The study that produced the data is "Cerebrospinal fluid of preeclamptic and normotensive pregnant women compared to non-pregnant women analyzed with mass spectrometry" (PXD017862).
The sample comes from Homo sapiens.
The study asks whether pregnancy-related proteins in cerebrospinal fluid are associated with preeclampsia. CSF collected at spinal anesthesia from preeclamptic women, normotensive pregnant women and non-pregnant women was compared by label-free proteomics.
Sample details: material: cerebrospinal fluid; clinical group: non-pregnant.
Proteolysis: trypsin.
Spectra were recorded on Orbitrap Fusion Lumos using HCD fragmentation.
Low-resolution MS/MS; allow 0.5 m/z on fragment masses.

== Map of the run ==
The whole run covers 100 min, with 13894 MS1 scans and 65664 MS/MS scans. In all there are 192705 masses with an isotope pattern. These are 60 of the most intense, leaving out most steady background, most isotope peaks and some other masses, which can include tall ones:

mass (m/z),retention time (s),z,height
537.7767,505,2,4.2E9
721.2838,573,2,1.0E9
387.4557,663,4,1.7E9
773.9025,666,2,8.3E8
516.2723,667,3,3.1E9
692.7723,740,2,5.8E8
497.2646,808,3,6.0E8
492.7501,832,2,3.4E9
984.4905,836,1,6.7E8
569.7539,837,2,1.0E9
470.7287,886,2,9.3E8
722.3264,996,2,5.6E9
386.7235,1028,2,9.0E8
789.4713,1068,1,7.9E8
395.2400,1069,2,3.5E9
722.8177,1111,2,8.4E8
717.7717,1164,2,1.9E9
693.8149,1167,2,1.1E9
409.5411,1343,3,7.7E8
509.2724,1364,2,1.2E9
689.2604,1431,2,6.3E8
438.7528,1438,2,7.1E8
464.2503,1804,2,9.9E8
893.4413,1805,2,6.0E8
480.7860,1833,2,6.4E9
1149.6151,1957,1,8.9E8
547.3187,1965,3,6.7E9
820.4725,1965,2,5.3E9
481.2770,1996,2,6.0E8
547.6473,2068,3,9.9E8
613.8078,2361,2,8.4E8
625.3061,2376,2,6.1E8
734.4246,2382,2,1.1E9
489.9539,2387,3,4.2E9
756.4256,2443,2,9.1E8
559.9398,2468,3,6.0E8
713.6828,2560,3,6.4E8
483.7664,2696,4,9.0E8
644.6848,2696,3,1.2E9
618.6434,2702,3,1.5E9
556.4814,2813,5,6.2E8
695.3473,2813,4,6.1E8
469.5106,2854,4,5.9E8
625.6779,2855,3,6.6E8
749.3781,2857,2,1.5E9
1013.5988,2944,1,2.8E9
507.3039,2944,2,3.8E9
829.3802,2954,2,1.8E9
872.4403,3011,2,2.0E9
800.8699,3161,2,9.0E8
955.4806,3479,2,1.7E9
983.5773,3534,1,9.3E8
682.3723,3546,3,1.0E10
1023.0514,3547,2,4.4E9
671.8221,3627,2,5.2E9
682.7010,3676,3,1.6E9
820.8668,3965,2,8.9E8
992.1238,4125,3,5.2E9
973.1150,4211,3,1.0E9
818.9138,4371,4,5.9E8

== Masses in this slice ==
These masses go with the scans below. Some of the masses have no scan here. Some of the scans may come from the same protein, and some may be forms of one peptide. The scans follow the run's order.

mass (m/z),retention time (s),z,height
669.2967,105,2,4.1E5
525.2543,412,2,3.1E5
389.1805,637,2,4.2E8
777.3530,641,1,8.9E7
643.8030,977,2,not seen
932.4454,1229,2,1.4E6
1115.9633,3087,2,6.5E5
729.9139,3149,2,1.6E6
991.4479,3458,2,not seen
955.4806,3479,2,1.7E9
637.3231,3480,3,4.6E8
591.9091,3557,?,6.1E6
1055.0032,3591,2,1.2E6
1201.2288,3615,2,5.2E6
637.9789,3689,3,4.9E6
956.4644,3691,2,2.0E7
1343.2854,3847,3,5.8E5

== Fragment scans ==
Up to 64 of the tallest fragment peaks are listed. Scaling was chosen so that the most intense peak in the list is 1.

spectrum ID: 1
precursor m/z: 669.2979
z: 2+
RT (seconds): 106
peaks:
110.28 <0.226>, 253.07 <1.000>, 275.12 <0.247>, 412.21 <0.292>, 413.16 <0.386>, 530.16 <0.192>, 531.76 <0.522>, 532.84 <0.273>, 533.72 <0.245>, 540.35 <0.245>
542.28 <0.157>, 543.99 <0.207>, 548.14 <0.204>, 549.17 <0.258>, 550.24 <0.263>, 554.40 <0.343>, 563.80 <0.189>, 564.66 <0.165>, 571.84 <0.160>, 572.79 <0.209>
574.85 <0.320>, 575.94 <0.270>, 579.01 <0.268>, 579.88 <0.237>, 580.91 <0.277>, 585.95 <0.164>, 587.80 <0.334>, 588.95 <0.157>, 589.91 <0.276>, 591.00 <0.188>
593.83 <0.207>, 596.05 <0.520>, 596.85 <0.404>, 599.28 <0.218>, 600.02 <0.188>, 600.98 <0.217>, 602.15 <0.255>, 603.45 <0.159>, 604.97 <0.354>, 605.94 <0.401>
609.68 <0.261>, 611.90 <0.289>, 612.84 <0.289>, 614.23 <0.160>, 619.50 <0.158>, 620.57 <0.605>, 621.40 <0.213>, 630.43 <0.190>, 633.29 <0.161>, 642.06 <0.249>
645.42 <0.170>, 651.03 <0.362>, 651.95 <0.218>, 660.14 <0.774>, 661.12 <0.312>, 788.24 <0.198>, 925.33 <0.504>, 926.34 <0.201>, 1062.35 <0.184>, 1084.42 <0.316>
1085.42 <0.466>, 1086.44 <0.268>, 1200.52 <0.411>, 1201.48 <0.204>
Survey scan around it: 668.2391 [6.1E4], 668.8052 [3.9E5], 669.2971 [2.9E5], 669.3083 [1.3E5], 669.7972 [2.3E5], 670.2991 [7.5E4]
ID: HDSGYEVHHQ(deam)K
Estimated probability: 0.75
From: Amyloid-beta precursor protein (APP, P05067), if the peptide is right
Explained peaks: {"y3": 413.16, "y4": 550.24, "y9": 1085.42, "y10": 1200.52, "y10++": 600.98, "b2": 253.07, "b7": 788.24, "b8": 925.33, "b9": 1062.35, "b9++": 531.76, "p-H2O++": 660.14, "b8 iso1": 926.34, "y9 iso1": 1086.44, "y10 iso1": 1201.48}

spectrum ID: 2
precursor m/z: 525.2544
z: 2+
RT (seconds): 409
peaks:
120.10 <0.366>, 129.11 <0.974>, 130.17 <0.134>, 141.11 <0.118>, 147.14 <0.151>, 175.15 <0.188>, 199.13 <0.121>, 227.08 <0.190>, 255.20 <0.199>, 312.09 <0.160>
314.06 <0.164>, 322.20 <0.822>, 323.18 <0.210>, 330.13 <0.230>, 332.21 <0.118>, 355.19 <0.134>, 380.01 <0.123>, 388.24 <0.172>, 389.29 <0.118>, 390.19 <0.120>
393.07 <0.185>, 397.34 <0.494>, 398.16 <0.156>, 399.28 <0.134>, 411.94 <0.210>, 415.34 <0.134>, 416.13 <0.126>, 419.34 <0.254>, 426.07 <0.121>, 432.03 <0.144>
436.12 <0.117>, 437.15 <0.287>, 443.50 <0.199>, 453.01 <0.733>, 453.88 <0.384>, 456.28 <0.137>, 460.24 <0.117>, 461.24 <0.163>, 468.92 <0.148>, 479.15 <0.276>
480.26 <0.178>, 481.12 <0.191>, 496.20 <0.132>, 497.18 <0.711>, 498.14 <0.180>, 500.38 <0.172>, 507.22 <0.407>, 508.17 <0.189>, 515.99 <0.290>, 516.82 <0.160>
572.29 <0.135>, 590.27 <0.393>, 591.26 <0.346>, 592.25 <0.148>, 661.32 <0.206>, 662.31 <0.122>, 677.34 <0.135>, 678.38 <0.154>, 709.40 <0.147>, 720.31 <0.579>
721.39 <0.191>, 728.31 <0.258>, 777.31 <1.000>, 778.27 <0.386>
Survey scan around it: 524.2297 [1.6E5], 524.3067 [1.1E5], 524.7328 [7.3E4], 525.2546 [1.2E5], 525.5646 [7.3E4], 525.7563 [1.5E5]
ID: GSKGPGEDFR
Estimated probability: 0.99
From: Prostaglandin-H2 D-isomerase (PTGDS, P41222)
Explained peaks: {"y1": 175.15, "y2": 322.20, "y3": 437.15, "y6": 720.31, "y7": 777.31, "y9++": 497.18, "b4": 330.13, "b8": 728.31, "b3-H2O": 255.20, "b4-H2O or y5++": 312.09, "imm(F)": 120.10, "y6 iso1": 721.39, "y7 iso1": 778.27}

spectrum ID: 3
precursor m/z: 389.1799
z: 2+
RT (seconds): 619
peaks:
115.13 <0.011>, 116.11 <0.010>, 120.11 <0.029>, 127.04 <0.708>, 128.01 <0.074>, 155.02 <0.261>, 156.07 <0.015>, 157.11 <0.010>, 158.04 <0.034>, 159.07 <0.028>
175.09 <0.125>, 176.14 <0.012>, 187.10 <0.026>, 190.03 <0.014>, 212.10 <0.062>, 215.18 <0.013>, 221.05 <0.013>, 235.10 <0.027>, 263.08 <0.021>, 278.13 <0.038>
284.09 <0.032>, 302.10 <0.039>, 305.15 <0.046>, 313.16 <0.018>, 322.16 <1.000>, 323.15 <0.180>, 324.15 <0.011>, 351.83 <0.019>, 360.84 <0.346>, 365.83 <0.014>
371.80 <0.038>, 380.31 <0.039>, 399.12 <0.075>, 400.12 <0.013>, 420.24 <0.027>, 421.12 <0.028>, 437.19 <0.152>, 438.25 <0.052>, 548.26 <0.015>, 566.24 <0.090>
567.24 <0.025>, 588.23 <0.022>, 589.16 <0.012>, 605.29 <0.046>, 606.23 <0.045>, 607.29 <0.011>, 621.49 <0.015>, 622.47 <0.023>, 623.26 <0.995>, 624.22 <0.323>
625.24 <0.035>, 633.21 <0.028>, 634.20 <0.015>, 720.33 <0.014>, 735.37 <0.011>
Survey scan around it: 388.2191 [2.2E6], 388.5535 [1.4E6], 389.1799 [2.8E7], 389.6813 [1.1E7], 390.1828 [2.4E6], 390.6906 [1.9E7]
Relative to scan 2, the neutral mass is about 272.15 Da lighter. The peaks in common include that scan's y1, y2 and y3. Shifted by that mass, divided by the ion's charge: scan 2's y9++ to 360.84 (y6++ here).
ID: GPGEDFR
Estimated probability: 0.99
From: Prostaglandin-H2 D-isomerase (PTGDS, P41222)
Explained peaks: {"y1": 175.09, "y2": 322.16, "y3": 437.19, "y4": 566.24, "y5": 623.26, "y6++": 360.84, "b2": 155.02, "b3": 212.10, "y1-NH3": 158.04, "y2-NH3": 305.15, "y3-NH3": 420.24, "y5-H2O": 605.29, "a2": 127.04, "p-H2O++": 380.31, "imm(F)": 120.11, "y4 iso1": 567.24, "y5 iso1": 624.22}

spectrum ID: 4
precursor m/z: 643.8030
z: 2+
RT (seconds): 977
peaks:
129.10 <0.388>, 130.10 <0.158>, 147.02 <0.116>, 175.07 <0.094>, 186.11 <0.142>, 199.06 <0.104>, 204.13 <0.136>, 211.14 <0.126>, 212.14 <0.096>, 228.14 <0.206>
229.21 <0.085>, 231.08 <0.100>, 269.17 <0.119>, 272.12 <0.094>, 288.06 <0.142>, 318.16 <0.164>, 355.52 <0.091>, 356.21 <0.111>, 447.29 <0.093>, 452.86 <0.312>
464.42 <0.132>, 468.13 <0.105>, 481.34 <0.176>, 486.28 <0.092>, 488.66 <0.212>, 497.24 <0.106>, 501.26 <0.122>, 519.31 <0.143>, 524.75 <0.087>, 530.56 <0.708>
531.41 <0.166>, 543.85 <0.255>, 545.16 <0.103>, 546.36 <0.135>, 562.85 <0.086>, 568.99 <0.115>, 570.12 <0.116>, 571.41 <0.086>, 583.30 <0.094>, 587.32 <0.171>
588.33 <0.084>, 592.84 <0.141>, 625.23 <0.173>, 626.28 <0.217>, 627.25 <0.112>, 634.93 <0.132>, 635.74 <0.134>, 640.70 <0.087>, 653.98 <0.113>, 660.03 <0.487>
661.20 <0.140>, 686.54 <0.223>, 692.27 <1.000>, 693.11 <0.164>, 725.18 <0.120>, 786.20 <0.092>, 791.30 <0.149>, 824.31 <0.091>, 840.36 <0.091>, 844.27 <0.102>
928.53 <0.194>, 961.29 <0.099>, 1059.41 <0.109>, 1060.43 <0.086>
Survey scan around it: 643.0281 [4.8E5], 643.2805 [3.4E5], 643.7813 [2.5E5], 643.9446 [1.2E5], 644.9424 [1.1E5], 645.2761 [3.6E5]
ID: LNMHMNVQ(deam)NGK
Estimated probability: 0.80
Not ruled out: LNMHMNVQN(deam)GK, probability 0.15
The site of the modification is ambiguous.
From: Amyloid-beta precursor protein (APP, P05067)
Explained peaks for the first candidate: {"y1": 147.02, "y2": 204.13, "y3": 318.16, "y4": 447.29, "y5": 546.36, "y7": 791.30, "y8": 928.53, "y9": 1059.41, "y9++": 530.56, "y10++": 587.32, "b2": 228.14, "b7": 840.36, "y1-H2O": 129.10, "y2-H2O": 186.11, "b2-NH3": 211.14, "a4": 468.13, "p-H2O++": 634.93, "y9 iso1": 1060.43}

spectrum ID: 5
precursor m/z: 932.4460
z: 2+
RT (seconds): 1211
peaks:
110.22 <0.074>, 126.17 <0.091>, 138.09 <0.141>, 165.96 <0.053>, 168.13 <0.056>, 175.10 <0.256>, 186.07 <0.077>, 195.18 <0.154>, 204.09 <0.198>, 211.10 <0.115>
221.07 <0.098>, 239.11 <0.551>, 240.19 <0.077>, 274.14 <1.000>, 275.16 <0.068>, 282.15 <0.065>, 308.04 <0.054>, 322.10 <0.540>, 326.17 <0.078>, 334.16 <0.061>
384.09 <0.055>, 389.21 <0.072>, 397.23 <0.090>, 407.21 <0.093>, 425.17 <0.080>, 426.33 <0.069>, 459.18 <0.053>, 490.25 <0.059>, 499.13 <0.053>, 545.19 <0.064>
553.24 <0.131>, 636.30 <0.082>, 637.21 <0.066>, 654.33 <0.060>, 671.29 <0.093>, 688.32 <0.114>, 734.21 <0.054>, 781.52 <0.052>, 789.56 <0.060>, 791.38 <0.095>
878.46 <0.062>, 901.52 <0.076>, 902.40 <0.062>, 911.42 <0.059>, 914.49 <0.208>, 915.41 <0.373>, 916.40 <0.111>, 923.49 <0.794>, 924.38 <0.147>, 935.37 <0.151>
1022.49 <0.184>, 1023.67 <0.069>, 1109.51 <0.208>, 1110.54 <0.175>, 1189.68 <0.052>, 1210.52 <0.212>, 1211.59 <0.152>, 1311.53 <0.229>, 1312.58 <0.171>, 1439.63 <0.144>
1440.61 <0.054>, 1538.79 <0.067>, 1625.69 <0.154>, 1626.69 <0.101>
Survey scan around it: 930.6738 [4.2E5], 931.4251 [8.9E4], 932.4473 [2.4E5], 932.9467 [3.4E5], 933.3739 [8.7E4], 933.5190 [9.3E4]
ID: HTSVQTTSSGSGPFTDVR
Estimated probability: 0.99
From: Fibronectin (FN1, P02751)
Explained peaks: {"y1": 175.10, "y2": 274.14, "y3": 389.21, "y4": 490.25, "y6": 734.21, "y7": 791.38, "y8": 878.46, "y9": 935.37, "y10": 1022.49, "y11": 1109.51, "y12": 1210.52, "y13": 1311.53, "y14": 1439.63, "y15": 1538.79, "y16": 1625.69, "b2": 239.11, "b3": 326.17, "b4": 425.17, "b5": 553.24, "b6": 654.33, "y9-H2O++": 459.18, "b2-H2O": 221.07, "b3-H2O": 308.04, "b4-H2O": 407.21, "b6-H2O": 636.30, "b9-H2O": 911.42, "a2": 211.10, "a4": 397.23, "p-H2O++": 923.49, "y10 iso1": 1023.67, "y11 iso1": 1110.54, "y12 iso1": 1211.59, "y13 iso1": 1312.58, "y14 iso1": 1440.61, "y16 iso1": 1626.69}

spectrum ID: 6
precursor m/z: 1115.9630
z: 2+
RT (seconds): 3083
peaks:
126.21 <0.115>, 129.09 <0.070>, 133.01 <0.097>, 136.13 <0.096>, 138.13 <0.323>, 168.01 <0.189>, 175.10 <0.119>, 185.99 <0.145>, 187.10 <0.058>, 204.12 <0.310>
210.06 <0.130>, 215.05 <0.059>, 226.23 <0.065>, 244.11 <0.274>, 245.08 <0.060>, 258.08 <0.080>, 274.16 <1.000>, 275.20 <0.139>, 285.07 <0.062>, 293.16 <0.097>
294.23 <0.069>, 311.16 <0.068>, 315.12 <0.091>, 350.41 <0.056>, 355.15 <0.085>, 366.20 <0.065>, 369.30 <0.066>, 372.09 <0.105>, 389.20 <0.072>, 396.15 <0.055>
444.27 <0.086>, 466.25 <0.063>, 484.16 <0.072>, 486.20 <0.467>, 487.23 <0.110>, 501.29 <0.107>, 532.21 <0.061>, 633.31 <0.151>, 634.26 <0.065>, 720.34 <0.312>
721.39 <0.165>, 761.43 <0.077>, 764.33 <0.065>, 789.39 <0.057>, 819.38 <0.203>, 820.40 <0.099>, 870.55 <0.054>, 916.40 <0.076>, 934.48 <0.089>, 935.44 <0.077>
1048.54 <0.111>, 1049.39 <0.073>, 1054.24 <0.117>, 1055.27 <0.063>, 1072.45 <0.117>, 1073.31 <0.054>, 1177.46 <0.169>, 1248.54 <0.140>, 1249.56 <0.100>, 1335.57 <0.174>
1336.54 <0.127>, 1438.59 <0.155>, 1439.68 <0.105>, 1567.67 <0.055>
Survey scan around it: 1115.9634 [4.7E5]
ID: DQAGEYECSAENDVSFPDVR
Estimated probability: 0.99
From: Neuronal growth regulator 1 (NEGR1, Q7Z3B1)
Explained peaks: {"y1": 175.10, "y2": 274.16, "y3": 389.20, "y4": 486.20, "y5": 633.31, "y6": 720.34, "y7": 819.38, "y8": 934.48, "y9": 1048.54, "y10": 1177.46, "y11": 1248.54, "y12": 1335.57, "y13": 1438.59, "y14": 1567.67, "b2": 244.11, "b3": 315.12, "b4": 372.09, "b5": 501.29, "b10": 1054.24, "y8-H2O": 916.40, "b4-NH3": 355.15, "b5-NH3": 484.16, "imm(Y)": 136.13, "y4 iso1": 487.23, "y5 iso1": 634.26, "y6 iso1": 721.39, "y7 iso1": 820.40, "y9 iso1": 1049.39, "b10 iso1": 1055.27, "y11 iso1": 1249.56, "y12 iso1": 1336.54, "y13 iso1": 1439.68}

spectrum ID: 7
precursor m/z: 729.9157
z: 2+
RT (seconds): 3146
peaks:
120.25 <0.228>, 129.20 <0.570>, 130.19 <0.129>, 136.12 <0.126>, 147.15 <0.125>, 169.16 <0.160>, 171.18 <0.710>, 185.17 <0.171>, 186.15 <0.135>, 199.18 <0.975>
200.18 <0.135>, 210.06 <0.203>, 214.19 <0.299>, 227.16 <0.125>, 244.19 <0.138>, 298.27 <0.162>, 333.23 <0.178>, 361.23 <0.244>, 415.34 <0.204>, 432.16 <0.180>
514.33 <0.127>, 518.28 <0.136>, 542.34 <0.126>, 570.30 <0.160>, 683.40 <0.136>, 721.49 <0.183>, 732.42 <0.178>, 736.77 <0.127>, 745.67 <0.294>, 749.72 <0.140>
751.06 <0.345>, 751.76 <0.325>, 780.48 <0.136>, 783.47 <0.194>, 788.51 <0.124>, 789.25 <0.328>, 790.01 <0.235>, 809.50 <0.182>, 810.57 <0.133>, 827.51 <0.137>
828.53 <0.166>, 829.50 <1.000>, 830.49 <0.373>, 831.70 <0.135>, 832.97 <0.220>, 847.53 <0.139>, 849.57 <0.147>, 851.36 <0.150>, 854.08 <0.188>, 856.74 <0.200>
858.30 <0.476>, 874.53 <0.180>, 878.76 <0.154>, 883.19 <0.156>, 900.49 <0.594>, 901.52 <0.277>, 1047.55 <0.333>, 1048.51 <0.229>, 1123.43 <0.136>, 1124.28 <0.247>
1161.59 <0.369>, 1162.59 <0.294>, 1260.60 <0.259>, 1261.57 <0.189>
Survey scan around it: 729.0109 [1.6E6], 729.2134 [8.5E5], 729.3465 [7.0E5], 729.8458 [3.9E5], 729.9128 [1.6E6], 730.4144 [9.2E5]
ID: VVVNFAPTIQ(deam)EIK
Estimated probability: 0.85
From: Neuronal growth regulator 1 (NEGR1, Q7Z3B1)
Explained peaks: {"y1": 147.15, "y4": 518.28, "y6": 732.42, "y7": 829.50, "y7++": 415.34, "y8": 900.49, "y9": 1047.55, "y10": 1161.59, "y11": 1260.60, "b2": 199.18, "b3": 298.27, "b8": 828.53, "y1-H2O": 129.20, "b5-NH3": 542.34, "a2": 171.18, "y7 iso1": 830.49, "y8 iso1": 901.52, "y9 iso1": 1048.51, "y10 iso1": 1162.59, "y11 iso1": 1261.57}

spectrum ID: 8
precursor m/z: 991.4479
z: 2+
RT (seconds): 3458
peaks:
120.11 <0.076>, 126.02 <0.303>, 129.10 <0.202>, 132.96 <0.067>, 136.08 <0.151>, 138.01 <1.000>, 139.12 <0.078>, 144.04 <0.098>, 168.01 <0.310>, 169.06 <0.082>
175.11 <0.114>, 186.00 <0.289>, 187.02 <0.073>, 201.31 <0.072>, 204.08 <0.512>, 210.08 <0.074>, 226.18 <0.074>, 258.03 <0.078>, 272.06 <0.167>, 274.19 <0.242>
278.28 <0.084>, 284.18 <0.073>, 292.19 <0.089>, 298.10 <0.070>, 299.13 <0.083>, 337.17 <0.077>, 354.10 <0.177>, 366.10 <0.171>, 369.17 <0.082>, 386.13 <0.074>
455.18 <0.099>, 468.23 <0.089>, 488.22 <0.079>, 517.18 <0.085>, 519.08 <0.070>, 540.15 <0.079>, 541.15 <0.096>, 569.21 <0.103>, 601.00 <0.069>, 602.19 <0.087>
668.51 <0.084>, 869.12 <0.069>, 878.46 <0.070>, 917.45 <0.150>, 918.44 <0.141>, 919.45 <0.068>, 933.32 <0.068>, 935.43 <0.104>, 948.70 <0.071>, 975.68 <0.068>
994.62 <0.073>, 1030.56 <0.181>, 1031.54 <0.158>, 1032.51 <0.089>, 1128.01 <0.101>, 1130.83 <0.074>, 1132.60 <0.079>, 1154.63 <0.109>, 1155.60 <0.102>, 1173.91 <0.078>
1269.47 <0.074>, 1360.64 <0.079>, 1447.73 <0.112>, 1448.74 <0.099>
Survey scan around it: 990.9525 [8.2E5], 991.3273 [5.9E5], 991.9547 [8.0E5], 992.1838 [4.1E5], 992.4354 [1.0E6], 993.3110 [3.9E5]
ID: EQNYSDDVLAN(deam)MISEPR
Estimated probability: 0.80
From: Amyloid-beta precursor protein (APP, P05067), if the peptide is right
Explained peaks: {"y1": 175.11, "y2": 272.06, "y4": 488.22, "y8": 918.44, "y9": 1031.54, "y12": 1360.64, "y13": 1447.73, "b2": 258.03, "b3-H2O": 354.10, "b4-H2O": 517.18, "b8-H2O": 933.32, "imm(Y)": 136.08, "y8 iso1": 919.45, "y9 iso1": 1032.51, "y13 iso1": 1448.74}

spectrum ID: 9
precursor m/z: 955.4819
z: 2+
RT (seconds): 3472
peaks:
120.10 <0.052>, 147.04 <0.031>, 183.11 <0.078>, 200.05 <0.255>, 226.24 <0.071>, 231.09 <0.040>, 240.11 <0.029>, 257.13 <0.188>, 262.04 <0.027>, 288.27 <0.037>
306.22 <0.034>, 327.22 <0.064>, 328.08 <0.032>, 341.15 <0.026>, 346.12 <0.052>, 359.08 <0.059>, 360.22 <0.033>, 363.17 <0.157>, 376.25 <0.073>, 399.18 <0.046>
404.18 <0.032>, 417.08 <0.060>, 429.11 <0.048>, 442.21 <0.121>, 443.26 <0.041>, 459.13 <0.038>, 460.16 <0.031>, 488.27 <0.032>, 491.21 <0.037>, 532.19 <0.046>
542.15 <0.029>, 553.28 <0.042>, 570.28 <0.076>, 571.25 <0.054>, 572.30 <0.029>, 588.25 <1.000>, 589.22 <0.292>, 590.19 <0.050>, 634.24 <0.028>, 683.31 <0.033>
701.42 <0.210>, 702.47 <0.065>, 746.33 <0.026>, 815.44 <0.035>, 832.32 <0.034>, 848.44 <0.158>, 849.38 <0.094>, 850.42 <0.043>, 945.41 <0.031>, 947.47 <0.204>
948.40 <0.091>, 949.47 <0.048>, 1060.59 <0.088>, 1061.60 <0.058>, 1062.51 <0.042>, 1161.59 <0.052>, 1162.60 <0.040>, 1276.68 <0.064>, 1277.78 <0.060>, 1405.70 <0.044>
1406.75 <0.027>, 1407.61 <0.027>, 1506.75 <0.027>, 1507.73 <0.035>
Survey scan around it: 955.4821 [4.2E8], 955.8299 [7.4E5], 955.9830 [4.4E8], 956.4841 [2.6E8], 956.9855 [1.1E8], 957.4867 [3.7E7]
ID: AQGFTEDTIVFLPQTDK
Estimated probability: 0.99
From: Prostaglandin-H2 D-isomerase (PTGDS, P41222)
Explained peaks: {"y1": 147.04, "y2": 262.04, "y3": 363.17, "y4": 491.21, "y5": 588.25, "y6": 701.42, "y7": 848.44, "y8": 947.47, "y9": 1060.59, "y10": 1161.59, "y11": 1276.68, "y12": 1405.70, "y13": 1506.75, "b2": 200.05, "b3": 257.13, "b4": 404.18, "b6": 634.24, "b10": 1062.51, "y3-NH3": 346.12, "y5-H2O": 570.28, "y6-H2O": 683.31, "b2-NH3": 183.11, "b3-NH3": 240.11, "b5-NH3": 488.27, "b8-H2O": 832.32, "b9-H2O": 945.41, "a4": 376.25, "imm(F)": 120.10, "y5 iso1": 589.22, "y6 iso1": 702.47, "y7 iso1": 849.38, "y8 iso1": 948.40, "y9 iso1": 1061.60, "y10 iso1": 1162.60, "y11 iso1": 1277.78, "y12 iso1": 1406.75}

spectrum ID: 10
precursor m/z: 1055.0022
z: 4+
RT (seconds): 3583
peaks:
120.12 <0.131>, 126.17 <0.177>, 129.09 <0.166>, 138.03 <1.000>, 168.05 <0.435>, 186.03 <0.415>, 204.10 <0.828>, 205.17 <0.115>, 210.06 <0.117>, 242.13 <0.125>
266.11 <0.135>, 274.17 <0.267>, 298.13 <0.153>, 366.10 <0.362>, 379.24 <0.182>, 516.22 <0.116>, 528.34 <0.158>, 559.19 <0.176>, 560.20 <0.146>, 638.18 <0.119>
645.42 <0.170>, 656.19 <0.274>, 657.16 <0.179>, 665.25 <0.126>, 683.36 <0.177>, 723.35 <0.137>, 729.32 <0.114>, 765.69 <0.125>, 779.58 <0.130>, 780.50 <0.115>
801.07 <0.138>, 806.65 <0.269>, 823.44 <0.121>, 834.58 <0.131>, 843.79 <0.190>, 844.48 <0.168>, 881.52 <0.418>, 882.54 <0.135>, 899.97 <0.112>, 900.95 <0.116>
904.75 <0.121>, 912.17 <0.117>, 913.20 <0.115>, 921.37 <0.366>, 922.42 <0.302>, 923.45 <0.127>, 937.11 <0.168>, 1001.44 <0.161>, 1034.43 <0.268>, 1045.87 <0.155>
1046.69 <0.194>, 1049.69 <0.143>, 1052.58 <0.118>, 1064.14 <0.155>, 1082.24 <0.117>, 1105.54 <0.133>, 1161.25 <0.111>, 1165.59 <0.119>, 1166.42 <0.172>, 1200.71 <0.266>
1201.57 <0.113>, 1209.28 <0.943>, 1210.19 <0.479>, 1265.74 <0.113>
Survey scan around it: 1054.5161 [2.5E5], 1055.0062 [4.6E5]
ID: TPFVTHPGYDTGN(deam)GIQLPGTSGQQPSVGQQMIFEEHGFR picked at isotope +1
Estimated probability: 0.85
From: Fibronectin (FN1, P02751)
Explained peaks: {"y3": 379.24, "y4": 516.22, "y5": 645.42, "y7": 921.37, "y8": 1034.43, "y9": 1165.59, "y15++": 881.52, "y22++": 1209.28, "y22+++": 806.65, "y23++": 1265.74, "b6": 683.36, "b14++": 723.35, "b5-H2O": 528.34, "imm(F)": 120.12}

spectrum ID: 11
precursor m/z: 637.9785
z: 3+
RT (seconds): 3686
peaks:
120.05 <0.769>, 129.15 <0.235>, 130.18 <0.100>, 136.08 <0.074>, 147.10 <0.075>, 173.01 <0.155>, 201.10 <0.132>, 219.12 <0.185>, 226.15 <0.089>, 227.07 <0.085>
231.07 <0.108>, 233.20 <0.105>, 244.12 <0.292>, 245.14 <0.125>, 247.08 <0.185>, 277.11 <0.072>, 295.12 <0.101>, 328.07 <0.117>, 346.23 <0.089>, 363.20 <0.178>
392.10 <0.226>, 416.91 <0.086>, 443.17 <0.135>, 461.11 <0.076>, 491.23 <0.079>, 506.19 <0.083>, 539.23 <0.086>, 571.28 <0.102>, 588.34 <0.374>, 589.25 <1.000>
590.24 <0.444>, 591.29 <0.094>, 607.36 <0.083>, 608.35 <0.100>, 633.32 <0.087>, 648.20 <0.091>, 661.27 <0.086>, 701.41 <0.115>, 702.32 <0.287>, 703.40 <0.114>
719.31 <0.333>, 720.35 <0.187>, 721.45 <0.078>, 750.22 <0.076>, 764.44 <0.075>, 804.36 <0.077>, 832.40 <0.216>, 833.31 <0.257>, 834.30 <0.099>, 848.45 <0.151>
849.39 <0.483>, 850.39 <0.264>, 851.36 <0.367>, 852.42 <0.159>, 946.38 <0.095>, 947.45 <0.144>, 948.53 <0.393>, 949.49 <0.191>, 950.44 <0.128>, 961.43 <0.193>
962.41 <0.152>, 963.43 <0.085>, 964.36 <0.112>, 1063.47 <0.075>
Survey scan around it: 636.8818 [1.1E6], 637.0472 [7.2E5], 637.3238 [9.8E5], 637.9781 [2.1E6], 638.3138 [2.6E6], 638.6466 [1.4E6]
ID: AQ(deam)GFTEDTIVFLPQ(deam)TDK
Estimated probability: 0.95
From: Prostaglandin-H2 D-isomerase (PTGDS, P41222)
Explained peaks: {"y1": 147.10, "y3": 363.20, "y5": 589.25, "y5++": 295.12, "y6": 702.32, "y7": 849.39, "y8": 948.53, "b2": 201.10, "b5": 506.19, "b7": 750.22, "b8": 851.36, "b9": 964.36, "b10": 1063.47, "y2-H2O": 244.12, "y5-H2O": 571.28, "y7-NH3": 832.40, "b8-H2O": 833.31, "b9-H2O": 946.38, "imm(F)": 120.05, "y5 iso1": 590.24, "y6 iso1": 703.40, "b8-H2O iso1": 834.30, "y7 iso1": 850.39, "b8 iso1": 852.42, "y8 iso1": 949.49}

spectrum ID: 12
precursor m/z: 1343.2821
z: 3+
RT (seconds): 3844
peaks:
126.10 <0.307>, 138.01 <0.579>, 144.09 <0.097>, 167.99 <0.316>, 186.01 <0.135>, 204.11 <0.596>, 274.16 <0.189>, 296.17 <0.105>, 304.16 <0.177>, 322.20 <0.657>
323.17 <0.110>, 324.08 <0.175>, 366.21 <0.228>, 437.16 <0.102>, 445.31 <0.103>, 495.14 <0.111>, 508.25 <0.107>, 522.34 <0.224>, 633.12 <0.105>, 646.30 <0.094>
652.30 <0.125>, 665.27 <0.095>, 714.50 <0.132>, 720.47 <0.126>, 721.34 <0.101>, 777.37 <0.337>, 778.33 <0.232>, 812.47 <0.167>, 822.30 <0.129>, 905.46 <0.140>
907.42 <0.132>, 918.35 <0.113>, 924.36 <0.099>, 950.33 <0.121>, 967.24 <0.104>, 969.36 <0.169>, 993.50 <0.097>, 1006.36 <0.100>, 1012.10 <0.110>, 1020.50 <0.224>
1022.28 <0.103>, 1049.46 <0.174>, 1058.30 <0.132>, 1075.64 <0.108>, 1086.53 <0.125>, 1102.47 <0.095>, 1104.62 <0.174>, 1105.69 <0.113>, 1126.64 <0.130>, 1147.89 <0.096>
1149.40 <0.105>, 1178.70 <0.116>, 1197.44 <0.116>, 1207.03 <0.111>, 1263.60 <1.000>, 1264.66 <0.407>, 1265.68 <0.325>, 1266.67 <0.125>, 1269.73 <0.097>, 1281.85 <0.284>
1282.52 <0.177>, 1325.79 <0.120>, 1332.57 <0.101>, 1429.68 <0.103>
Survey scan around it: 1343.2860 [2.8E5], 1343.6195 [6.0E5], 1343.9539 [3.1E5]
ID: SPHWGSTYSVSVVETDYDQYALLYSQ(deam)GSKGPGEDFR picked at isotope +1
Estimated probability: 0.65
Not ruled out: SPHWGSTYSVSVVETDYDQ(deam)YALLYSQGSKGPGEDFR picked at isotope +1, probability 0.25
From: Prostaglandin-H2 D-isomerase (PTGDS, P41222)
Explained peaks for the first candidate: {"y3": 437.16, "y6": 720.47, "y7": 777.37, "y8": 905.46, "y10": 1049.46, "y34+++": 1281.85, "b4": 508.25, "b6": 652.30, "b10": 1102.47, "b3-H2O or y2-H2O": 304.16, "y2 or b3": 322.20, "y11 or b21-NH3++": 1178.70}

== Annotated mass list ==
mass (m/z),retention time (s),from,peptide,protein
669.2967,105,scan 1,HDSGYEVHHQ(deam)K (uncertain),"APP, if the peptide is right"
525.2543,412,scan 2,GSKGPGEDFR,PTGDS
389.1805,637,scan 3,GPGEDFR,PTGDS
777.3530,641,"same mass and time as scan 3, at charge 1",GPGEDFR,PTGDS
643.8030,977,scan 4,LNMHMNVQ(deam)NGK (site uncertain),APP
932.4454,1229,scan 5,HTSVQTTSSGSGPFTDVR,FN1
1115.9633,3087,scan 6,DQAGEYECSAENDVSFPDVR,NEGR1
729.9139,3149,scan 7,VVVNFAPTIQ(deam)EIK,NEGR1
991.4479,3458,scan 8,EQNYSDDVLAN(deam)MISEPR (uncertain),"APP, if the peptide is right"
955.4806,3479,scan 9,AQGFTEDTIVFLPQTDK,PTGDS
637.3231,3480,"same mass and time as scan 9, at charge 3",AQGFTEDTIVFLPQTDK,PTGDS
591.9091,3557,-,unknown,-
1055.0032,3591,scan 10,TPFVTHPGYDTGN(deam)GIQLPGTSGQQPSVGQQMIFEEHGFR picked at isotope +1,FN1
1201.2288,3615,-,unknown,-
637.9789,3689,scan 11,AQ(deam)GFTEDTIVFLPQ(deam)TDK,PTGDS
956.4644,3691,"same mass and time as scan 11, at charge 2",AQ(deam)GFTEDTIVFLPQ(deam)TDK,PTGDS
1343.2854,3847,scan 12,SPHWGSTYSVSVVETDYDQYALLYSQ(deam)GSKGPGEDFR picked at isotope +1 (uncertain),PTGDS

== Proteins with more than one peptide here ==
- Scans 2, 3, 9, 11 and 12: 4 peptides of Prostaglandin-H2 D-isomerase (PTGDS, P41222). These scans cover residues 109-144 and 169-185 of its 190 residues.
- Scans 5 and 10: 2 peptides of Fibronectin (FN1, P02751). These scans cover residues 273-290 and 2111-2149 of its 2477 residues.
- Scans 6 and 7: 2 peptides of Neuronal growth regulator 1 (NEGR1, Q7Z3B1). These scans cover residues 196-215 and 219-231 of its 354 residues.